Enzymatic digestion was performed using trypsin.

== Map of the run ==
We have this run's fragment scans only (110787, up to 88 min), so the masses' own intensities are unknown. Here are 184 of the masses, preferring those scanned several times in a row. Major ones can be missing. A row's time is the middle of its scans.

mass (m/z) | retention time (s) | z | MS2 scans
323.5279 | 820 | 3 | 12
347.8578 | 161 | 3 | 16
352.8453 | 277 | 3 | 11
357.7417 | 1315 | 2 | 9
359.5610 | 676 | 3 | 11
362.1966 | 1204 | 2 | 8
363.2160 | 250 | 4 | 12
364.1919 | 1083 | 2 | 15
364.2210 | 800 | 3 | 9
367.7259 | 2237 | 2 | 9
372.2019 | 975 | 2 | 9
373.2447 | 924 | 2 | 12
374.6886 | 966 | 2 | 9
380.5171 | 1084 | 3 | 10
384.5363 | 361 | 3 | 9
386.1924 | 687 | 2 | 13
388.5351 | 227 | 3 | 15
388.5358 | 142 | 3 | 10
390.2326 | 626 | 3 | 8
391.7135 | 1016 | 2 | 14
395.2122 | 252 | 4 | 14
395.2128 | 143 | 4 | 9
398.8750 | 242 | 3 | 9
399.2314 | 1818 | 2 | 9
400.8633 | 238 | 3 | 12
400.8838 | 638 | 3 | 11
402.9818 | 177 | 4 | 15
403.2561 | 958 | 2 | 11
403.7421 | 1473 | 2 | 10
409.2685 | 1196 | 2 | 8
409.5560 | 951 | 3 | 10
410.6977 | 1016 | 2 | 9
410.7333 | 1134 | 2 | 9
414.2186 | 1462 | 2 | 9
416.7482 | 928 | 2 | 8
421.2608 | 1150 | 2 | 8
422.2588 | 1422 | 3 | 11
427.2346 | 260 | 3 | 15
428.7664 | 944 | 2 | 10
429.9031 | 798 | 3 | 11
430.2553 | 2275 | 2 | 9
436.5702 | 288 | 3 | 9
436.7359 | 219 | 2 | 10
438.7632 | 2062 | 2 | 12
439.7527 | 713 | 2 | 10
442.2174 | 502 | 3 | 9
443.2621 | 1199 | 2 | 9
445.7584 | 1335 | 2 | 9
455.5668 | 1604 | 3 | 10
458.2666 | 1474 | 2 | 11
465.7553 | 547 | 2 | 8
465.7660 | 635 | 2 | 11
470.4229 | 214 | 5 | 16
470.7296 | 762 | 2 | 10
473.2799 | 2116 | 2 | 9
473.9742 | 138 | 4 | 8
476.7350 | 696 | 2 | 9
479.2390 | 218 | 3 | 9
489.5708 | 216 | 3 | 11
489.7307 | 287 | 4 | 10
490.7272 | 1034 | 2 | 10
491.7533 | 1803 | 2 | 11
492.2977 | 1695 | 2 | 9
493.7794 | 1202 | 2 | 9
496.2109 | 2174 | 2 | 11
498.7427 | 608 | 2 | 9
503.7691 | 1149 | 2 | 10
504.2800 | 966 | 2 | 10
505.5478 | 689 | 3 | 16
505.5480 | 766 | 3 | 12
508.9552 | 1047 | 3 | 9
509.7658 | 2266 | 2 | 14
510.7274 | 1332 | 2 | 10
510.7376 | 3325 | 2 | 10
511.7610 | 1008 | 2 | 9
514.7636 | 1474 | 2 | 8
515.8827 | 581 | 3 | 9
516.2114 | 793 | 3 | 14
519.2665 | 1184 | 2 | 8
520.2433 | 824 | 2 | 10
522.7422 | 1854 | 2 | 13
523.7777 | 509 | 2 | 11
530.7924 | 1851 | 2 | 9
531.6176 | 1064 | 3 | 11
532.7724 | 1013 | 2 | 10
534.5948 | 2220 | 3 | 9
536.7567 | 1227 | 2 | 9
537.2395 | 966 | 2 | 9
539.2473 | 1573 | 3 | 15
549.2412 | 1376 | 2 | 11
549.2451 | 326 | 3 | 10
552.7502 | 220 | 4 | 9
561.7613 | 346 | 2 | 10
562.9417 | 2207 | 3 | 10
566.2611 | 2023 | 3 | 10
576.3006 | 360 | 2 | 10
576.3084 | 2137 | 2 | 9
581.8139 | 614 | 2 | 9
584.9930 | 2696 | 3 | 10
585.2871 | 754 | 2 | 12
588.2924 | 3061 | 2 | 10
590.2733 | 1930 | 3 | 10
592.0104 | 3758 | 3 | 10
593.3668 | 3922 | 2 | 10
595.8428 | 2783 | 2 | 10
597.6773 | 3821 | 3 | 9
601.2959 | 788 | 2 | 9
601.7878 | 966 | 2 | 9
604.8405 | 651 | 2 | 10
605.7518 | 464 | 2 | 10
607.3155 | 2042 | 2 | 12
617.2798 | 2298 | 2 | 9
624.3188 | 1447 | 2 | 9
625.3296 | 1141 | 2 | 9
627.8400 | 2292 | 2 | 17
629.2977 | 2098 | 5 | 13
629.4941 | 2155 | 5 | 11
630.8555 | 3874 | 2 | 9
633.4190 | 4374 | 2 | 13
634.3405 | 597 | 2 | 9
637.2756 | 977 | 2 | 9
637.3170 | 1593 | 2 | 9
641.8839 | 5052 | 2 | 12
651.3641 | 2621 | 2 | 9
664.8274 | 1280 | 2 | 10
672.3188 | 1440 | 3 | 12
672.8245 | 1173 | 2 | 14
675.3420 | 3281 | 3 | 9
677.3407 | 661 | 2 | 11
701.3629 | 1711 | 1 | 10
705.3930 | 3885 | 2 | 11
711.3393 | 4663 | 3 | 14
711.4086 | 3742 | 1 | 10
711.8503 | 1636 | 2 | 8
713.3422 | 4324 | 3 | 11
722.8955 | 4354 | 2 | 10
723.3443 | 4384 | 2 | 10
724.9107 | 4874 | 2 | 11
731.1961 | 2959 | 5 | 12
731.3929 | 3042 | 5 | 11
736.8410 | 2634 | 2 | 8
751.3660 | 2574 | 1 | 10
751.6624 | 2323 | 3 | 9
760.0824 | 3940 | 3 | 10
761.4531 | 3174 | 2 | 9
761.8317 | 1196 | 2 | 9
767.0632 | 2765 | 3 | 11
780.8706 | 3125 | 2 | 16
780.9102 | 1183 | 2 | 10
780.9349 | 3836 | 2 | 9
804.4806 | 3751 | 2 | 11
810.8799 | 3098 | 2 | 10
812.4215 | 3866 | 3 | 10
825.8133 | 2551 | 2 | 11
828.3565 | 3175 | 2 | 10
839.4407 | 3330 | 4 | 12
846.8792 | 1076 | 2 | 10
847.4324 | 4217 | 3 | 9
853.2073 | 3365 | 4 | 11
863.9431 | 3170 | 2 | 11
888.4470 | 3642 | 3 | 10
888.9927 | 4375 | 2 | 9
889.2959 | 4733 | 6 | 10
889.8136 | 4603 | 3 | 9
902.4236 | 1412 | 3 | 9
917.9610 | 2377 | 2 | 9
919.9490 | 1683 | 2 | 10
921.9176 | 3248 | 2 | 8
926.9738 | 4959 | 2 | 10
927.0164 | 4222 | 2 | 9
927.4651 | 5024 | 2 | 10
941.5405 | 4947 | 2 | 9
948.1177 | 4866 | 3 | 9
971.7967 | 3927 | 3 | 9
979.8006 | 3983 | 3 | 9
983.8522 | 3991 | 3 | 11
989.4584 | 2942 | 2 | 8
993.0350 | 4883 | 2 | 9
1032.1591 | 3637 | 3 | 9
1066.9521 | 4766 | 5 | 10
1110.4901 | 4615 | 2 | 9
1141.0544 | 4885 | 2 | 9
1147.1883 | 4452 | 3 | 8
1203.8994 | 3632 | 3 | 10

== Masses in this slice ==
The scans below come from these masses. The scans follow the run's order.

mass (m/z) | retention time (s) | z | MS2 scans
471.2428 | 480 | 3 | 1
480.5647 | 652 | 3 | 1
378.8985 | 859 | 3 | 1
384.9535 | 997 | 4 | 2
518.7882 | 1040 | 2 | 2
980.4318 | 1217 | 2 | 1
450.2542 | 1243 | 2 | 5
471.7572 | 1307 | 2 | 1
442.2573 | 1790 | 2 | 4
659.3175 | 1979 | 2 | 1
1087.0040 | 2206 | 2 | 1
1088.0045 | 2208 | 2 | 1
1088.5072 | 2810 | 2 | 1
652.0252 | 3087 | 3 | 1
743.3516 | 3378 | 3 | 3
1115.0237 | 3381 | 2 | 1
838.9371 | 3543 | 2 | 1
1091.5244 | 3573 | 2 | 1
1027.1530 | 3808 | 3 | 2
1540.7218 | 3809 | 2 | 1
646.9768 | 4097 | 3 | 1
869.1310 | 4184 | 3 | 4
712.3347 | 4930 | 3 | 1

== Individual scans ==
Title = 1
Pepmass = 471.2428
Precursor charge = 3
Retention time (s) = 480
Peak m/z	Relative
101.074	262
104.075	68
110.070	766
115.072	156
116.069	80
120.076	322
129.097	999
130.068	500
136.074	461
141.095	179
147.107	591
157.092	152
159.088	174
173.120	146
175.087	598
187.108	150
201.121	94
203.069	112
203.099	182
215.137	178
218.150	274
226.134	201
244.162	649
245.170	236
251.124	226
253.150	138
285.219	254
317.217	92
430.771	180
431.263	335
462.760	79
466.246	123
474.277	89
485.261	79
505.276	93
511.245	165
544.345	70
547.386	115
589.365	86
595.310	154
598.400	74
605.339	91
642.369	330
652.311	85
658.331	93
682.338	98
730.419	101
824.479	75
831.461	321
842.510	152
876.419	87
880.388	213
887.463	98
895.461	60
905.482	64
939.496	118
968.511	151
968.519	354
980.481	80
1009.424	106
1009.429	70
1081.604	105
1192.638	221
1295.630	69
Best hit: DSQLHGETINVAK
Chance of being right: 99%
Peak identities:
| m/z | ion |
|---|---|
| 218.150 | y2 |
| 317.217 | y3 |
| 431.263 | y4 |
| 544.345 | y5 |
| 831.461 | y8 |
| 968.519 | y9 |
| 1081.604 | y10 |
| 605.339 | y11^2 |
| 203.069 | b2 |
| 201.121 | y2-NH3 |
| 1192.638 | y11-NH3 |
| 466.246 | internal-SQLH |
| 110.070 | imm(H) |

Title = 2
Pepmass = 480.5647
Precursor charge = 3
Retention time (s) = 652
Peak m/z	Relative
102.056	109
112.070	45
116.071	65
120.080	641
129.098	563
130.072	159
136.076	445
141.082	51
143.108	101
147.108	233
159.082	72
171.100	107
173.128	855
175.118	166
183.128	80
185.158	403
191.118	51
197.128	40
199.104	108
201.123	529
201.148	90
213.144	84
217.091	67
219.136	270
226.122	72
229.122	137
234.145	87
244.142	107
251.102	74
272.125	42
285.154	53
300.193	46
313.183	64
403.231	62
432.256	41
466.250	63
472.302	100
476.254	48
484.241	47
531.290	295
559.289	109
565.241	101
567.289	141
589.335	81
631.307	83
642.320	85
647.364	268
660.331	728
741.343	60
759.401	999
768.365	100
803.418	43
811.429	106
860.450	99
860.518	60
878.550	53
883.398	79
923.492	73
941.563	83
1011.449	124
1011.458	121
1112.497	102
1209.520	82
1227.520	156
Best hit: VIDTGADHFSYSK
Chance of being right: 99%
Peak identities:
| m/z | ion |
|---|---|
| 234.145 | y2 |
| 199.104 | y3^2 |
| 484.241 | y4 |
| 631.307 | y5 |
| 768.365 | y6 |
| 883.398 | y7 |
| 1011.449 | y9 |
| 1112.497 | y10 |
| 1227.520 | y11 |
| 1209.520 | y11-H2O |
| 300.193 | a3 |
| 120.080 | imm(F) |
| 136.076 | imm(Y) |

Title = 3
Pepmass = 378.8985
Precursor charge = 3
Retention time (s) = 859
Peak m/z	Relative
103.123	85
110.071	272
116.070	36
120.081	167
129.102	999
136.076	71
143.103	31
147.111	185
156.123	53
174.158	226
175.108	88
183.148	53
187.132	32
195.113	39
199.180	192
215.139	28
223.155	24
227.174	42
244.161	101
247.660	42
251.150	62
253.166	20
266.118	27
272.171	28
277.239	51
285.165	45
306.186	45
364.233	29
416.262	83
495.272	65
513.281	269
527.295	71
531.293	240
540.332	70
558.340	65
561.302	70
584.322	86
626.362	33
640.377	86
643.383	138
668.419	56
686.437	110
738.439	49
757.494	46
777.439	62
Best hit: RQLELHLPK with an M+1 precursor
Chance of being right: 99%
Peak identities:
| m/z | ion |
|---|---|
| 147.111 | y1 |
| 244.161 | y2 |
| 247.660 | y4^2 |
| 285.165 | b2 |
| 527.295 | b4 |
| 640.377 | b5 |
| 777.439 | b6 |
| 129.102 | y1-H2O |
| 416.262 | y7-H2O^2 |
| 364.233 | internal-LHL |
| 110.071 | imm(H) |

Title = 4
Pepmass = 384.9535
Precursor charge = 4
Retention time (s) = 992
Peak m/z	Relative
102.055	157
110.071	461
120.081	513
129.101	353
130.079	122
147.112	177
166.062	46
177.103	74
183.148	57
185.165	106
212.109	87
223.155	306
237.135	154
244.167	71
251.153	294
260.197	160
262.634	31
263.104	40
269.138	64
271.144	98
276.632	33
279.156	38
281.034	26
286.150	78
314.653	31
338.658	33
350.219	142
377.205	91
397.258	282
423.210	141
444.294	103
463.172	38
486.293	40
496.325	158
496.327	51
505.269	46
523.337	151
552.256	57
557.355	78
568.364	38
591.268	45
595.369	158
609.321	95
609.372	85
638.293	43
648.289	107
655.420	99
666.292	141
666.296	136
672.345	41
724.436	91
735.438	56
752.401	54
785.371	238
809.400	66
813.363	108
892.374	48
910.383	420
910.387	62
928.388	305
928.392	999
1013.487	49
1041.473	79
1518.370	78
Best hit: ERHEGGFDLVHIK
Chance of being right: 99%
Peak identities:
| m/z | ion |
|---|---|
| 147.112 | y1 |
| 260.197 | y2 |
| 397.258 | y3 |
| 496.325 | y4 |
| 724.436 | y6 |
| 286.150 | b2 |
| 423.210 | b3 |
| 212.109 | b3^2 |
| 552.256 | b4 |
| 276.632 | b4^2 |
| 666.296 | b6 |
| 813.363 | b7 |
| 928.392 | b8 |
| 1041.473 | b9 |
| 129.101 | y1-H2O |
| 591.268 | b5-H2O |
| 648.289 | b6-H2O |
| 910.383 | b8-H2O |
| 102.055 | a1 |
| 785.371 | a7 |
| 1013.487 | a9 |
| 223.155 | internal-HI-CO |
| 237.135 | internal-VH |
| 251.153 | internal-HI |
| 263.104 | internal-FD |
| 350.219 | internal-LVH |
| 110.071 | imm(H) |
| 120.081 | imm(F) |

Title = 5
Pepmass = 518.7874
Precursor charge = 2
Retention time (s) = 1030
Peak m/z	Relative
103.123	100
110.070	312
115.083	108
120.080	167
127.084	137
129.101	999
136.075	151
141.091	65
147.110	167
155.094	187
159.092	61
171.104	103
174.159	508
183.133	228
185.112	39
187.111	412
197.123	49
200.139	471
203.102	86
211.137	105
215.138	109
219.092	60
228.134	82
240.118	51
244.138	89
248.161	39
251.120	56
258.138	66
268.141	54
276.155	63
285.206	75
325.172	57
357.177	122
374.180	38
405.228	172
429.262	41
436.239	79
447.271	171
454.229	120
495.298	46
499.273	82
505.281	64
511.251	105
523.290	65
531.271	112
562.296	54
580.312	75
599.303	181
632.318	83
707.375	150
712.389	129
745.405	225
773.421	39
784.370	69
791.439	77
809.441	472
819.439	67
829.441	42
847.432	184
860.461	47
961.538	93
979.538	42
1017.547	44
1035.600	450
Best hit: NLPLYSTTK
Chance of being right: 99%
Peak identities:
| m/z | ion |
|---|---|
| 248.161 | y2 |
| 436.239 | y4 |
| 599.303 | y5 |
| 712.389 | y6 |
| 809.441 | y7 |
| 405.228 | y7^2 |
| 228.134 | b2 |
| 200.139 | a2 |
| 136.075 | imm(Y) |

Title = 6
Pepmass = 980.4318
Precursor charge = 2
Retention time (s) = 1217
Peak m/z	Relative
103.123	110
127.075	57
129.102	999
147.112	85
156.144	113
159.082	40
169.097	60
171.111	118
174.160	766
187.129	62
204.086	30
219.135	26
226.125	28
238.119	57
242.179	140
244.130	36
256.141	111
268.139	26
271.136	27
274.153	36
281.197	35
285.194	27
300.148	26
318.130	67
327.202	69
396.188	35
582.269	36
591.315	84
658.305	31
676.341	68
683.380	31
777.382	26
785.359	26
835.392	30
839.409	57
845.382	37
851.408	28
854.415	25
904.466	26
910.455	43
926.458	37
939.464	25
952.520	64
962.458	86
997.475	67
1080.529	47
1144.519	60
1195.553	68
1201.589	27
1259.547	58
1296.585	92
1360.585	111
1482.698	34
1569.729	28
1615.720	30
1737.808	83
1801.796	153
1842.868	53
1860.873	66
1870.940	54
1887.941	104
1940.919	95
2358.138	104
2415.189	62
Best hit: GTPASWTDM[+15.9949]SAYSGHTFK
Chance of being right: 99%
Peak identities:
| m/z | ion |
|---|---|
| 147.112 | y1 |
| 676.341 | y6 |
| 839.409 | y7 |
| 910.455 | y8 |
| 997.475 | y9 |
| 1144.519 | y10 |
| 1259.547 | y11 |
| 1360.585 | y12 |
| 1801.796 | y16 |
| 129.102 | y1-H2O |
| 1195.553 | y11-CH4SO |
| 1296.585 | y12-CH4SO |
| 1615.720 | y14-H2O |
| 238.119 | b3-H2O |
| 396.188 | b5-H2O |
| 582.269 | b6-H2O |

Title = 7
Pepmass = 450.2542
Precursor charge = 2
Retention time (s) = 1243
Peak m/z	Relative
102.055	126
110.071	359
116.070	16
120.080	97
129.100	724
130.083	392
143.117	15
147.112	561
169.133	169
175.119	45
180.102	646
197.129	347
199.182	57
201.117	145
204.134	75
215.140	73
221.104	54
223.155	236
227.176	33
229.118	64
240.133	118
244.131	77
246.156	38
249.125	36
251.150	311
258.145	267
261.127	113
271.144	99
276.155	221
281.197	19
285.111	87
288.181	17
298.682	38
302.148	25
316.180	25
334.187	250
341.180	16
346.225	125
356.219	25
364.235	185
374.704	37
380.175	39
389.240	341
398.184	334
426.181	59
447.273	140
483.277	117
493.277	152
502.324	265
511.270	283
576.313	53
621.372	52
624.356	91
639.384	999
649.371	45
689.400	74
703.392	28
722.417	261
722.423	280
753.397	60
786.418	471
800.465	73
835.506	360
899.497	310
Best hit: LM[+15.9949]HIIEK
Chance of being right: 99%
Peak identities:
| m/z | ion |
|---|---|
| 147.112 | y1 |
| 276.155 | y2 |
| 389.240 | y3 |
| 502.324 | y4 |
| 639.384 | y5 |
| 786.418 | y6 |
| 261.127 | b2 |
| 398.184 | b3 |
| 511.270 | b4 |
| 624.356 | b5 |
| 753.397 | b6 |
| 258.145 | y2-H2O |
| 621.372 | y5-H2O |
| 722.423 | y6-CH4SO |
| 197.129 | b2-CH4SO |
| 334.187 | b3-CH4SO |
| 380.175 | b3-H2O |
| 447.273 | b4-CH4SO |
| 689.400 | b6-CH4SO |
| 483.277 | a4 |
| 899.497 | precursor |
| 356.219 | internal-IIE |
| 364.235 | internal-HII |
| 493.277 | internal-HIIE |
| 102.055 | imm(E) |
| 110.071 | imm(H) |

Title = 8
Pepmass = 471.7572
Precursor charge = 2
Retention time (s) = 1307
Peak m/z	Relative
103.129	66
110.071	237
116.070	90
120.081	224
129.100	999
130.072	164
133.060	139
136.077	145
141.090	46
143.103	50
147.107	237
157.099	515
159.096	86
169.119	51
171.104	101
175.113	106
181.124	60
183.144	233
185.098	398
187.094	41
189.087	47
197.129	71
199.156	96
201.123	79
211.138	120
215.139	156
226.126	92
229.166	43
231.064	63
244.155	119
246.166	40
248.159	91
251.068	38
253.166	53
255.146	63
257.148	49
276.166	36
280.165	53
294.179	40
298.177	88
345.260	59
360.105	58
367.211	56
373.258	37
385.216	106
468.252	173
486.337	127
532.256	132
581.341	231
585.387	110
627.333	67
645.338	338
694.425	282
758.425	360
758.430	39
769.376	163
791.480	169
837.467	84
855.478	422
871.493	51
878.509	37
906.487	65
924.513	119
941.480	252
Best hit: SPLLM[+15.9949]HTK
Chance of being right: 99%
Peak identities:
| m/z | ion |
|---|---|
| 248.159 | y2 |
| 385.216 | y3 |
| 532.256 | y4 |
| 645.338 | y5 |
| 758.425 | y6 |
| 855.478 | y7 |
| 298.177 | b3 |
| 367.211 | y3-H2O |
| 581.341 | y5-CH4SO |
| 627.333 | y5-H2O |
| 694.425 | y6-CH4SO |
| 791.480 | y7-CH4SO |
| 837.467 | y7-H2O |
| 280.165 | b3-H2O |
| 157.099 | a2 |
| 110.071 | imm(H) |

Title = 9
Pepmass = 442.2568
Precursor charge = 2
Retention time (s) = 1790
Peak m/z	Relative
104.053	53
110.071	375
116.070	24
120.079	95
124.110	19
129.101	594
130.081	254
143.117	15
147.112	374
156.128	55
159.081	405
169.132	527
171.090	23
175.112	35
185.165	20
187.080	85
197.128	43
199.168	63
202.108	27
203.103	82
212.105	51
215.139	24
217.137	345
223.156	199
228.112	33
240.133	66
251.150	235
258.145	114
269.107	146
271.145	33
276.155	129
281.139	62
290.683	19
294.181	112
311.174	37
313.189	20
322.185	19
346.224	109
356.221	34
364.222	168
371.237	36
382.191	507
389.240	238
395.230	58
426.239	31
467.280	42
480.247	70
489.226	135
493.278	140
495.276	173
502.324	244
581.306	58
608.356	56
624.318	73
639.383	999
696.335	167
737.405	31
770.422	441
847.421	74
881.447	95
Against scan 7, this peptide measures about 15.99 Da lighter. Shared peaks include that scan's y1, y2, y3, y4 and y5. Moved by the same mass: scan 7's b3 to 382.191, b4 to 495.276, b5 to 608.356, b6 to 737.405, y6 to 770.422.
Best hit: LMHIIEK
Chance of being right: 99%
Peak identities:
| m/z | ion |
|---|---|
| 147.112 | y1 |
| 276.155 | y2 |
| 389.240 | y3 |
| 502.324 | y4 |
| 639.383 | y5 |
| 770.422 | y6 |
| 382.191 | b3 |
| 495.276 | b4 |
| 608.356 | b5 |
| 737.405 | b6 |
| 129.101 | y1-H2O |
| 258.145 | y2-H2O |
| 217.137 | a2 |
| 467.280 | a4 |
| 223.156 | internal-HI-CO |
| 251.150 | internal-HI |
| 269.107 | internal-MH |
| 356.221 | internal-IIE |
| 493.278 | internal-HIIE |
| 104.053 | imm(M) |
| 110.071 | imm(H) |

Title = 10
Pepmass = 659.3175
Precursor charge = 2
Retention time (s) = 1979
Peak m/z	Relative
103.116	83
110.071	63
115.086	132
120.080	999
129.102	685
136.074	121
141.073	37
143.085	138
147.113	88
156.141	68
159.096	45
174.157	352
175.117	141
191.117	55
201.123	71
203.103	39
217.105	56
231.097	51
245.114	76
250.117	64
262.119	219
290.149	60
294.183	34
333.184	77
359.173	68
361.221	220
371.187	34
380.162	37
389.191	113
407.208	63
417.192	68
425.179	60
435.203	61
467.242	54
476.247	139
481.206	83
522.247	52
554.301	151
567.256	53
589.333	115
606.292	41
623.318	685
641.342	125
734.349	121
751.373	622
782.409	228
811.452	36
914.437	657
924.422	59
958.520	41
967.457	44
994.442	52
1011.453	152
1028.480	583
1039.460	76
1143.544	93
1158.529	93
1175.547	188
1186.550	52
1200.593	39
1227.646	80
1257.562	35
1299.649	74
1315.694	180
Best hit: AAFNYQFDSVR
Chance of being right: 99%
Peak identities:
| m/z | ion |
|---|---|
| 175.117 | y1 |
| 361.221 | y3 |
| 476.247 | y4 |
| 623.318 | y5 |
| 751.373 | y6 |
| 914.437 | y7 |
| 1028.480 | y8 |
| 1175.547 | y9 |
| 290.149 | b3 |
| 567.256 | b5 |
| 606.292 | y5-NH3 |
| 734.349 | y6-NH3 |
| 1011.453 | y8-NH3 |
| 1158.529 | y9-NH3 |
| 115.086 | a2 |
| 262.119 | internal-FN |
| 425.179 | internal-FNY |
| 120.080 | imm(F) |
| 136.074 | imm(Y) |

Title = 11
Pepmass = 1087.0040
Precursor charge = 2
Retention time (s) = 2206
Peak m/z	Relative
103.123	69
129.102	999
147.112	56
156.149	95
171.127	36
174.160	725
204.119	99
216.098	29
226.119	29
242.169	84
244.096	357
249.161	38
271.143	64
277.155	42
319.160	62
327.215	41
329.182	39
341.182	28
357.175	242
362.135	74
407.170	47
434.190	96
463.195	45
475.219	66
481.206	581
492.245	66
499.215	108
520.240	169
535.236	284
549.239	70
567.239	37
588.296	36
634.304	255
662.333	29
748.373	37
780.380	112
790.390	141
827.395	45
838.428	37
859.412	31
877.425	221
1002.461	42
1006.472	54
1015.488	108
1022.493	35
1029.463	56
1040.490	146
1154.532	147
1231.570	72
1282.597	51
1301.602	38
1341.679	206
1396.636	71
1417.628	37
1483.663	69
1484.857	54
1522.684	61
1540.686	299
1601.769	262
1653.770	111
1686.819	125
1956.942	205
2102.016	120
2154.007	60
Best hit: DGALYLGSNQNYSGVVTDDGK
Chance of being right: 99%
Peak identities:
| m/z | ion |
|---|---|
| 147.112 | y1 |
| 319.160 | y3 |
| 434.190 | y4 |
| 535.236 | y5 |
| 634.304 | y6 |
| 790.390 | y8 |
| 877.425 | y9 |
| 1040.490 | y10 |
| 1154.532 | y11 |
| 1282.597 | y12 |
| 1396.636 | y13 |
| 1483.663 | y14 |
| 1540.686 | y15 |
| 1653.770 | y16 |
| 827.395 | y16^2 |
| 244.096 | b3 |
| 357.175 | b4 |
| 520.240 | b5 |
| 129.102 | y1-H2O |
| 859.412 | y9-H2O |
| 1002.461 | b10-NH3 |
| 1522.684 | b15-NH3 |
| 216.098 | a3 |
| 329.182 | a4 |
| 492.245 | a5 |

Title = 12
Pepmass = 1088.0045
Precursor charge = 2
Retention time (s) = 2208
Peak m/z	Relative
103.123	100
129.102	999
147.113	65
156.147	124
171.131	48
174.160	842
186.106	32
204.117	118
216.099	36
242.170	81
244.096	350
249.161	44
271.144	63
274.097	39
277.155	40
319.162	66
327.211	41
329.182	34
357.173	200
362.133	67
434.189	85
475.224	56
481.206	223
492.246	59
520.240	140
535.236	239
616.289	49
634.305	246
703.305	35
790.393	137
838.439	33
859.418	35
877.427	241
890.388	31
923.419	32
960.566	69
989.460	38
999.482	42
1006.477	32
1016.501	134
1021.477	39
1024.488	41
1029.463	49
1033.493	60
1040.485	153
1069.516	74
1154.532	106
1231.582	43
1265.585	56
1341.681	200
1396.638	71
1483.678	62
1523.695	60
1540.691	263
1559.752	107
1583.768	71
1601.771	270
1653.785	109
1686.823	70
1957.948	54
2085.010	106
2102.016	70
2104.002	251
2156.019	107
Best hit: DGALYLGSNQNYSGVVTDDGK with an M+2 precursor
Chance of being right: 99%
Peak identities:
| m/z | ion |
|---|---|
| 147.113 | y1 |
| 319.162 | y3 |
| 434.189 | y4 |
| 535.236 | y5 |
| 634.305 | y6 |
| 790.393 | y8 |
| 877.427 | y9 |
| 1040.485 | y10 |
| 1154.532 | y11 |
| 1396.638 | y13 |
| 1483.678 | y14 |
| 1540.691 | y15 |
| 1653.785 | y16 |
| 244.096 | b3 |
| 357.173 | b4 |
| 520.240 | b5 |
| 129.102 | y1-H2O |
| 616.289 | y6-H2O |
| 859.418 | y9-H2O |
| 216.099 | a3 |
| 329.182 | a4 |
| 492.246 | a5 |

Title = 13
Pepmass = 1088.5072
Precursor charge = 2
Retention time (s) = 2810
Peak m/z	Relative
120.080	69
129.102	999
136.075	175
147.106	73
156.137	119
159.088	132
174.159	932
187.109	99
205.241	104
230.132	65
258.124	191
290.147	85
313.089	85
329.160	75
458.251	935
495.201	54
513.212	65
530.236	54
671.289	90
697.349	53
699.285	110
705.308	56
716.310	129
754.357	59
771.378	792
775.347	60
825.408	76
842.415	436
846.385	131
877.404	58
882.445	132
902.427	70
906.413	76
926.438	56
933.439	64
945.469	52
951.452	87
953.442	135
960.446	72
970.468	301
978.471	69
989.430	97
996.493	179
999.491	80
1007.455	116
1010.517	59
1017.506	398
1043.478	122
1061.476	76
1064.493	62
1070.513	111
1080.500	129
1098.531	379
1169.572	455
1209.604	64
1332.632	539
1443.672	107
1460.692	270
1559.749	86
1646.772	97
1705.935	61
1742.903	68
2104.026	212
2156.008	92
Best hit: AWASNWQYAQQAPTDPWR
Chance of being right: 99%
Peak identities:
| m/z | ion |
|---|---|
| 458.251 | y3 |
| 771.378 | y6 |
| 842.415 | y7 |
| 970.468 | y8 |
| 1098.531 | y9 |
| 1169.572 | y10 |
| 1332.632 | y11 |
| 1460.692 | y12 |
| 1646.772 | y13 |
| 258.124 | b2 |
| 329.160 | b3 |
| 530.236 | b5 |
| 716.310 | b6 |
| 754.357 | y6-NH3 |
| 953.442 | y8-NH3 |
| 1443.672 | y12-NH3 |
| 513.212 | b5-NH3 |
| 699.285 | b6-NH3 |
| 989.430 | b8-H2O |
| 230.132 | a2 |
| 136.075 | imm(Y) |

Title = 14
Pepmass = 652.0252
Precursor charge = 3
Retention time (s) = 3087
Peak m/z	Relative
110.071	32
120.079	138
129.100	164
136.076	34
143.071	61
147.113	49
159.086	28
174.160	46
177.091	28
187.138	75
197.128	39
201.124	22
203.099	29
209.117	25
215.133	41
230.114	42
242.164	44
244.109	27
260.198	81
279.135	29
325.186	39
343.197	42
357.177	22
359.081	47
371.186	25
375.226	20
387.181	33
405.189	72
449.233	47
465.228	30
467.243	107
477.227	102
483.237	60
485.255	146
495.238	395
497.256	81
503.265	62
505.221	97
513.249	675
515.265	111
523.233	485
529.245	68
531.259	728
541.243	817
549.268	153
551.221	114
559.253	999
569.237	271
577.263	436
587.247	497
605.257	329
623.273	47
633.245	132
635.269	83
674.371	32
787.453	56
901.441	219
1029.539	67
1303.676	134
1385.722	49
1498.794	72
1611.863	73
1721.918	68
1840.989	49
Best hit: LTQLLENLKPDQWDIK
Chance of being right: 90%
Peak identities:
| m/z | ion |
|---|---|
| 147.113 | y1 |
| 260.198 | y2 |
| 375.226 | y3 |
| 901.441 | y7 |
| 1029.539 | y8 |
| 515.265 | y8^2 |
| 1385.722 | y11 |
| 1498.794 | y12 |
| 1611.863 | y13 |
| 1840.989 | y15 |
| 343.197 | b3 |
| 1721.918 | y14-H2O |
| 197.128 | b2-H2O |
| 325.186 | b3-H2O |

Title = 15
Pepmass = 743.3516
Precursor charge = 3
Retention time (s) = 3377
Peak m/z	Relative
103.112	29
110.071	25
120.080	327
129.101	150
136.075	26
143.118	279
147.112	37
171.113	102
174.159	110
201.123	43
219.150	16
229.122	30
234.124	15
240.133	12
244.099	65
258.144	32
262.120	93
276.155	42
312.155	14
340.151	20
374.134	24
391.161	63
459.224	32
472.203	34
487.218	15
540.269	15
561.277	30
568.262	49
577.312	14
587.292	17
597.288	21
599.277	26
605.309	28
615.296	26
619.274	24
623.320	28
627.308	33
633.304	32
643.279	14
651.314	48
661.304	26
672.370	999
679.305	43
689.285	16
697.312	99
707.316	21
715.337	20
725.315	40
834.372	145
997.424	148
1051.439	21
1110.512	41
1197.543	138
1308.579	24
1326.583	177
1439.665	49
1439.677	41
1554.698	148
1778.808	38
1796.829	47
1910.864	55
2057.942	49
Best hit: AVFNELDIESIYHEYEEK
Chance of being right: 99%
Peak identities:
| m/z | ion |
|---|---|
| 147.112 | y1 |
| 276.155 | y2 |
| 568.262 | y4 |
| 697.312 | y5 |
| 834.372 | y6 |
| 997.424 | y7 |
| 1110.512 | y8 |
| 1197.543 | y9 |
| 599.277 | y9^2 |
| 1326.583 | y10 |
| 1439.665 | y11 |
| 1554.698 | y12 |
| 1796.829 | y14 |
| 1910.864 | y15 |
| 2057.942 | y16 |
| 171.113 | b2 |
| 561.277 | b5 |
| 129.101 | y1-H2O |
| 258.144 | y2-H2O |
| 679.305 | y5-H2O |
| 340.151 | y5-H2O^2 |
| 1308.579 | y10-H2O |
| 1778.808 | y14-H2O |
| 143.118 | a2 |
| 201.123 | internal-SI |
| 234.124 | internal-FN-CO |
| 262.120 | internal-FN |
| 391.161 | internal-FNE |
| 472.203 | internal-NELD |
| 110.071 | imm(H) |
| 120.080 | imm(F) |
| 136.075 | imm(Y) |

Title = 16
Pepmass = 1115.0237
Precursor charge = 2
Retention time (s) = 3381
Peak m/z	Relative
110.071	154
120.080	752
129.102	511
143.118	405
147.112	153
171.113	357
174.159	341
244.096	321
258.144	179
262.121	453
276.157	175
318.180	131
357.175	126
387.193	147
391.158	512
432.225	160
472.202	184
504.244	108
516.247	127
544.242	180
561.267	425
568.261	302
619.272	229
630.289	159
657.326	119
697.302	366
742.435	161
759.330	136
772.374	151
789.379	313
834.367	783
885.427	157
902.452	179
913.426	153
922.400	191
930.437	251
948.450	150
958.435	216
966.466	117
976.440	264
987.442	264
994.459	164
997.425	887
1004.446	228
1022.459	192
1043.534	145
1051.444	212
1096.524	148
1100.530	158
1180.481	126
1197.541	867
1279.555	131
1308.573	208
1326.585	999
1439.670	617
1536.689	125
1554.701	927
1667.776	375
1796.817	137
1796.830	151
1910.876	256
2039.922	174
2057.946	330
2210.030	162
Best hit: AVFNELDIESIYHEYEEK with an M+1 precursor
Chance of being right: 99%
Peak identities:
| m/z | ion |
|---|---|
| 147.112 | y1 |
| 276.157 | y2 |
| 568.261 | y4 |
| 697.302 | y5 |
| 834.367 | y6 |
| 997.425 | y7 |
| 1197.541 | y9 |
| 1326.585 | y10 |
| 1439.670 | y11 |
| 1554.701 | y12 |
| 1667.776 | y13 |
| 1796.817 | y14 |
| 1910.876 | y15 |
| 2057.946 | y16 |
| 171.113 | b2 |
| 318.180 | b3 |
| 432.225 | b4 |
| 561.267 | b5 |
| 789.379 | b7 |
| 902.452 | b8 |
| 129.102 | y1-H2O |
| 258.144 | y2-H2O |
| 387.193 | y3-H2O |
| 1308.573 | y10-H2O |
| 1536.689 | y12-H2O |
| 2039.922 | y16-H2O |
| 544.242 | b5-NH3 |
| 657.326 | b6-NH3 |
| 885.427 | b8-NH3 |
| 1100.530 | b10-H2O |
| 143.118 | a2 |
| 262.121 | internal-FN |
| 357.175 | internal-NEL |
| 391.158 | internal-FNE |
| 472.202 | internal-NELD |
| 504.244 | internal-FNEL |
| 110.071 | imm(H) |
| 120.080 | imm(F) |

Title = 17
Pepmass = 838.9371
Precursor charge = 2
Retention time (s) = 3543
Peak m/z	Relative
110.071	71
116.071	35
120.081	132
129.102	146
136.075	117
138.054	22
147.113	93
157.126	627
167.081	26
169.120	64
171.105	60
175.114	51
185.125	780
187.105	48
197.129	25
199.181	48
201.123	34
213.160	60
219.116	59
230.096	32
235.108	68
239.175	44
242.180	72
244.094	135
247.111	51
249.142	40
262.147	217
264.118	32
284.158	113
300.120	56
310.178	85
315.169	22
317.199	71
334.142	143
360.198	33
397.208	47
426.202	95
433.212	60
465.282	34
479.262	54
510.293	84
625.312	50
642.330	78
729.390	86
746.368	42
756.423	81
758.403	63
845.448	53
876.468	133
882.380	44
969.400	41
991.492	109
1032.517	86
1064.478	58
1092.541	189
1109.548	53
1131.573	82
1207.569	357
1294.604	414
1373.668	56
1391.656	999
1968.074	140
Best hit: SVM[+15.9949]VLVNYIYFNAK
Chance of being right: 85%
Peak identities:
| m/z | ion |
|---|---|
| 147.113 | y1 |
| 479.262 | y4 |
| 642.330 | y5 |
| 1032.517 | y8 |
| 1131.573 | y9 |
| 187.105 | b2 |
| 334.142 | b3 |
| 433.212 | b4 |
| 129.102 | y1-H2O |
| 201.123 | y2-NH3 |
| 315.169 | y3-NH3 |
| 120.081 | imm(F) |
| 136.075 | imm(Y) |

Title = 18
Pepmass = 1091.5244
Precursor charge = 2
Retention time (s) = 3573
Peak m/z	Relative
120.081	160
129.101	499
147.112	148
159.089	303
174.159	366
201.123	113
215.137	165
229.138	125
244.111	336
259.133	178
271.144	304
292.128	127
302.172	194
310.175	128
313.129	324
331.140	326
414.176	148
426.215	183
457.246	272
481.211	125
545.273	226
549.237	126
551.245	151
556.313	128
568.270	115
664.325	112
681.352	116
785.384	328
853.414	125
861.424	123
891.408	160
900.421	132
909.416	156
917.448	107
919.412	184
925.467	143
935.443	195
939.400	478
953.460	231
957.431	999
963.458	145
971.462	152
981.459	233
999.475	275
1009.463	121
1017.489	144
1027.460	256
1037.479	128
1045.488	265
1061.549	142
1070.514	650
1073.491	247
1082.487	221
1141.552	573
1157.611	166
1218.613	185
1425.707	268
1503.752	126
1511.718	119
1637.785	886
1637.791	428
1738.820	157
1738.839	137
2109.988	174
Best hit: GWSITPDGNLAIGDNDVFYK
Chance of being right: 99%
Peak identities:
| m/z | ion |
|---|---|
| 147.112 | y1 |
| 310.175 | y2 |
| 457.246 | y3 |
| 556.313 | y4 |
| 785.384 | y6 |
| 900.421 | y7 |
| 957.431 | y8 |
| 1070.514 | y9 |
| 1141.552 | y10 |
| 1425.707 | y13 |
| 1637.785 | y15 |
| 1738.820 | y16 |
| 244.111 | b2 |
| 331.140 | b3 |
| 545.273 | b5 |
| 1511.718 | b15 |
| 129.101 | y1-H2O |
| 917.448 | y17-H2O^2 |
| 313.129 | b3-H2O |
| 426.215 | b4-H2O |
| 201.123 | internal-SI |
| 215.137 | internal-IT |
| 302.172 | internal-SIT |
| 568.270 | internal-PDGNLA |
| 120.081 | imm(F) |
| 159.089 | imm(W) |

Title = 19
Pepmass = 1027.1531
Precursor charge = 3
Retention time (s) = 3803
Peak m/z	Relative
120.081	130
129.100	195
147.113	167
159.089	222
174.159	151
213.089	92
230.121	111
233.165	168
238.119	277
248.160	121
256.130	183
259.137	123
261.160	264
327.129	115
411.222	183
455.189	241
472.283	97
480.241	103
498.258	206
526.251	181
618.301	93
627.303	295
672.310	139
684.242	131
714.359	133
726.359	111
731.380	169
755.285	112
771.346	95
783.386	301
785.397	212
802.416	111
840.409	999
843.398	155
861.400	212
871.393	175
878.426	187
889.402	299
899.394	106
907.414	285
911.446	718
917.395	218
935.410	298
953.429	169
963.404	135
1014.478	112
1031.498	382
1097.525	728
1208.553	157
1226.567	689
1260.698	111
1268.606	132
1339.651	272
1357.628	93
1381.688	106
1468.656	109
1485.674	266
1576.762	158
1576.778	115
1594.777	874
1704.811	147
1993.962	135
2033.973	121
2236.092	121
Best hit: IFIGNWAGGDPDNQPGTIEWAGGVTDYTK
Chance of being right: 99%
Peak identities:
| m/z | ion |
|---|---|
| 147.113 | y1 |
| 248.160 | y2 |
| 411.222 | y3 |
| 526.251 | y4 |
| 627.303 | y5 |
| 726.359 | y6 |
| 783.386 | y7 |
| 840.409 | y8 |
| 911.446 | y9 |
| 1097.525 | y10 |
| 1226.567 | y11 |
| 1339.651 | y12 |
| 1594.777 | y15 |
| 261.160 | b2 |
| 731.380 | b6 |
| 802.416 | b7 |
| 1031.498 | b10 |
| 1357.628 | b13 |
| 1485.674 | b14 |
| 129.100 | y1-H2O |
| 1208.553 | y11-H2O |
| 1576.762 | y15-H2O |
| 1704.811 | y16-H2O |
| 714.359 | b6-NH3 |
| 785.397 | b7-NH3 |
| 1014.478 | b10-NH3 |
| 1468.656 | b14-NH3 |
| 233.165 | a2 |
| 213.089 | internal-DP |
| 238.119 | internal-PGT-H2O |
| 256.130 | internal-PGT |
| 327.129 | internal-PDN |
| 455.189 | internal-PDNQ |
| 498.258 | internal-PGTIE |
| 120.081 | imm(F) |
| 159.089 | imm(W) |

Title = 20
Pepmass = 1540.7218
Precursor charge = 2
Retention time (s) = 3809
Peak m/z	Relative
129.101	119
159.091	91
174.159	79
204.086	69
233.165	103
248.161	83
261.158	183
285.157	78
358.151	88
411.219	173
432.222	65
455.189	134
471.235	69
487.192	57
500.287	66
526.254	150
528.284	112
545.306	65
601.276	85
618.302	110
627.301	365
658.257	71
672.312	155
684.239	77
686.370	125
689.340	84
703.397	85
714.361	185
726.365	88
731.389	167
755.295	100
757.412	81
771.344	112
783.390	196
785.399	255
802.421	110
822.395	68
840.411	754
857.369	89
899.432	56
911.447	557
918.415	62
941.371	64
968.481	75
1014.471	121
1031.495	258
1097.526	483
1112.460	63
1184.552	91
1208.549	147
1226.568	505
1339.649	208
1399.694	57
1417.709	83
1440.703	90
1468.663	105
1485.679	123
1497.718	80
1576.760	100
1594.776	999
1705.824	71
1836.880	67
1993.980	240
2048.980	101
Best hit: IFIGNWAGGDPDNQPGTIEWAGGVTDYTK with an M+1 precursor
Chance of being right: 99%
Peak identities:
| m/z | ion |
|---|---|
| 248.161 | y2 |
| 411.219 | y3 |
| 526.254 | y4 |
| 627.301 | y5 |
| 726.365 | y6 |
| 783.390 | y7 |
| 840.411 | y8 |
| 911.447 | y9 |
| 1097.526 | y10 |
| 1226.568 | y11 |
| 1339.649 | y12 |
| 1440.703 | y13 |
| 1497.718 | y14 |
| 1594.776 | y15 |
| 1836.880 | y17 |
| 2048.980 | y19 |
| 261.158 | b2 |
| 545.306 | b5 |
| 731.389 | b6 |
| 802.421 | b7 |
| 1031.495 | b10 |
| 1485.679 | b14 |
| 129.101 | y1-H2O |
| 822.395 | y8-H2O |
| 1208.549 | y11-H2O |
| 1576.760 | y15-H2O |
| 1705.824 | y16-NH3 |
| 528.284 | b5-NH3 |
| 714.361 | b6-NH3 |
| 785.399 | b7-NH3 |
| 899.432 | b9-NH3 |
| 1014.471 | b10-NH3 |
| 1468.663 | b14-NH3 |
| 233.165 | a2 |
| 703.397 | a6 |
| 285.157 | internal-IGN |
| 358.151 | internal-GNW |
| 432.222 | internal-FIGN |
| 455.189 | internal-PDNQ |
| 471.235 | internal-IGNW |
| 159.091 | imm(W) |

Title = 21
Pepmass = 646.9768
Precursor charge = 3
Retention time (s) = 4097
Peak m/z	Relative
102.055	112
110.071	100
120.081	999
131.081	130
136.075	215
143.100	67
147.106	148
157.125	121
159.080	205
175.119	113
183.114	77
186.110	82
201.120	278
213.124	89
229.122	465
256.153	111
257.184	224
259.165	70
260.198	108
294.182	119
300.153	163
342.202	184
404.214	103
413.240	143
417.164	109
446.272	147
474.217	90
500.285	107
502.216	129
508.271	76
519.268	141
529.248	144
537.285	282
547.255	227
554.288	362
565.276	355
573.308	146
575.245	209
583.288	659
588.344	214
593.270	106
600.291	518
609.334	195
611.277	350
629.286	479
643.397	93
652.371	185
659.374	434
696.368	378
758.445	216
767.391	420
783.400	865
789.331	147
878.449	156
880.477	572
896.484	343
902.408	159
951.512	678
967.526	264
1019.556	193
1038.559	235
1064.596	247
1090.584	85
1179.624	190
Best hit: DTNGAGDAFAGGFVAALAEGK
Chance of being right: 90%
Peak identities:
| m/z | ion |
|---|---|
| 404.214 | y4 |
| 588.344 | y6 |
| 659.374 | y7 |
| 758.445 | y8 |
| 1019.556 | y11 |
| 1090.584 | y12 |
| 537.285 | y12-NH3^2 |
| 767.391 | y17-H2O^2 |
| 102.055 | imm(E) |
| 120.081 | imm(F) |
Probably mixed in: SAEEVASDIAALSSYGTIR [z=3] - y1 175.119, b4 417.164, y4 446.272, y5 609.334, y6 696.368, y7 783.400, b8 789.331, y8 896.484, b9 902.408, y9 967.526, y10 1038.559

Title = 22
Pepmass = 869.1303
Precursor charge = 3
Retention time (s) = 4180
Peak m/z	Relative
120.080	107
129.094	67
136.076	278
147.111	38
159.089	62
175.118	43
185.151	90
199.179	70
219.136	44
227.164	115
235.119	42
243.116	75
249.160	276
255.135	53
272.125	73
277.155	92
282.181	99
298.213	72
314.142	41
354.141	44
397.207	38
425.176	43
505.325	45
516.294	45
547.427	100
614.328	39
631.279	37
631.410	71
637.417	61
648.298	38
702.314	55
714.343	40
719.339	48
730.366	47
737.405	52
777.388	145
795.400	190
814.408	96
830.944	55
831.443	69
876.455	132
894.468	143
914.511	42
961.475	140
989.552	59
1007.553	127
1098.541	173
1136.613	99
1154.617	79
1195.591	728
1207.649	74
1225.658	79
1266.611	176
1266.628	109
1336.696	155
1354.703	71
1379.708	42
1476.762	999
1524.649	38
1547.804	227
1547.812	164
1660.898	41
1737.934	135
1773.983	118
Best hit: YIENQALLLAPIAPHFAEYIYR
Chance of being right: 99%
Peak identities:
| m/z | ion |
|---|---|
| 175.118 | y1 |
| 614.328 | y4 |
| 814.408 | y6 |
| 961.475 | y7 |
| 1098.541 | y8 |
| 1195.591 | y9 |
| 1266.628 | y10 |
| 1379.708 | y11 |
| 1476.762 | y12 |
| 1547.804 | y13 |
| 1660.898 | y14 |
| 830.944 | y14^2 |
| 1773.983 | y15 |
| 277.155 | b2 |
| 648.298 | b5 |
| 719.339 | b6 |
| 730.366 | y12-NH3^2 |
| 631.279 | b5-NH3 |
| 702.314 | b6-NH3 |
| 249.160 | a2 |
| 235.119 | internal-PH |
| 282.181 | internal-LAP |
| 298.213 | internal-ALL |
| 516.294 | internal-PIAPH |
| 120.080 | imm(F) |
| 136.076 | imm(Y) |
| 831.443 | y14^2 13C |

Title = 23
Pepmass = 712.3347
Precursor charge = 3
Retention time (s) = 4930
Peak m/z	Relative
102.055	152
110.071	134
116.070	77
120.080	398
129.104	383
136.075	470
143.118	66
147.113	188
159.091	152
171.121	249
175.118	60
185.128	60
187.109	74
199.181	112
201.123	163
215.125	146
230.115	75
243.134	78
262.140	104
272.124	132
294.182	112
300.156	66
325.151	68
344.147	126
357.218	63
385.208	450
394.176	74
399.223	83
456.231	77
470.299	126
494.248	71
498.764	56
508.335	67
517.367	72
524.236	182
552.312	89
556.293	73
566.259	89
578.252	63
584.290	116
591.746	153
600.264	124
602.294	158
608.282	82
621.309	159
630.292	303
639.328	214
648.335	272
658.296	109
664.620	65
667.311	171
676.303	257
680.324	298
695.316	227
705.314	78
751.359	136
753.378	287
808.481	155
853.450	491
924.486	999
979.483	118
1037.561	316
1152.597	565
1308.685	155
Best hit: FDVDEVLYSSDLAGVFDDK with an M+1 precursor
Chance of being right: 90%
Peak identities:
| m/z | ion |
|---|---|
| 147.113 | y1 |
| 262.140 | y2 |
| 524.236 | y4 |
| 680.324 | y6 |
| 751.359 | y7 |
| 979.483 | y9 |
| 705.314 | b6 |
| 129.104 | y1-H2O |
| 102.055 | imm(E) |
| 120.080 | imm(F) |
| 136.075 | imm(Y) |

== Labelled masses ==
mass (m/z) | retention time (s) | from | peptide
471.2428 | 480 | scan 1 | DSQLHGETINVAK
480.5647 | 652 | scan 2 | VIDTGADHFSYSK
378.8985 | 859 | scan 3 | RQLELHLPK with an M+1 precursor
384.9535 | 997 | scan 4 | ERHEGGFDLVHIK
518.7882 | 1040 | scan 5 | NLPLYSTTK
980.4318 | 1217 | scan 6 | GTPASWTDM[+15.9949]SAYSGHTFK
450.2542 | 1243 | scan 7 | LM[+15.9949]HIIEK
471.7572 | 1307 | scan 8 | SPLLM[+15.9949]HTK
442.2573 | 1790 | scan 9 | LMHIIEK
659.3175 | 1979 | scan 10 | AAFNYQFDSVR
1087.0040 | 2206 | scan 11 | DGALYLGSNQNYSGVVTDDGK
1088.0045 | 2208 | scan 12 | DGALYLGSNQNYSGVVTDDGK with an M+2 precursor
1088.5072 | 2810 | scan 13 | AWASNWQYAQQAPTDPWR
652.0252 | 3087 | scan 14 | LTQLLENLKPDQWDIK
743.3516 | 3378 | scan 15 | AVFNELDIESIYHEYEEK
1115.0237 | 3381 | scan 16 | AVFNELDIESIYHEYEEK with an M+1 precursor
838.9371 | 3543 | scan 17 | SVM[+15.9949]VLVNYIYFNAK
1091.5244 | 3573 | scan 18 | GWSITPDGNLAIGDNDVFYK
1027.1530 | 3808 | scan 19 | IFIGNWAGGDPDNQPGTIEWAGGVTDYTK
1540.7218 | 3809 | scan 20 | IFIGNWAGGDPDNQPGTIEWAGGVTDYTK with an M+1 precursor
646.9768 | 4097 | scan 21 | DTNGAGDAFAGGFVAALAEGK
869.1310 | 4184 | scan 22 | YIENQALLLAPIAPHFAEYIYR
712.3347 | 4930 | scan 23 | FDVDEVLYSSDLAGVFDDK with an M+1 precursor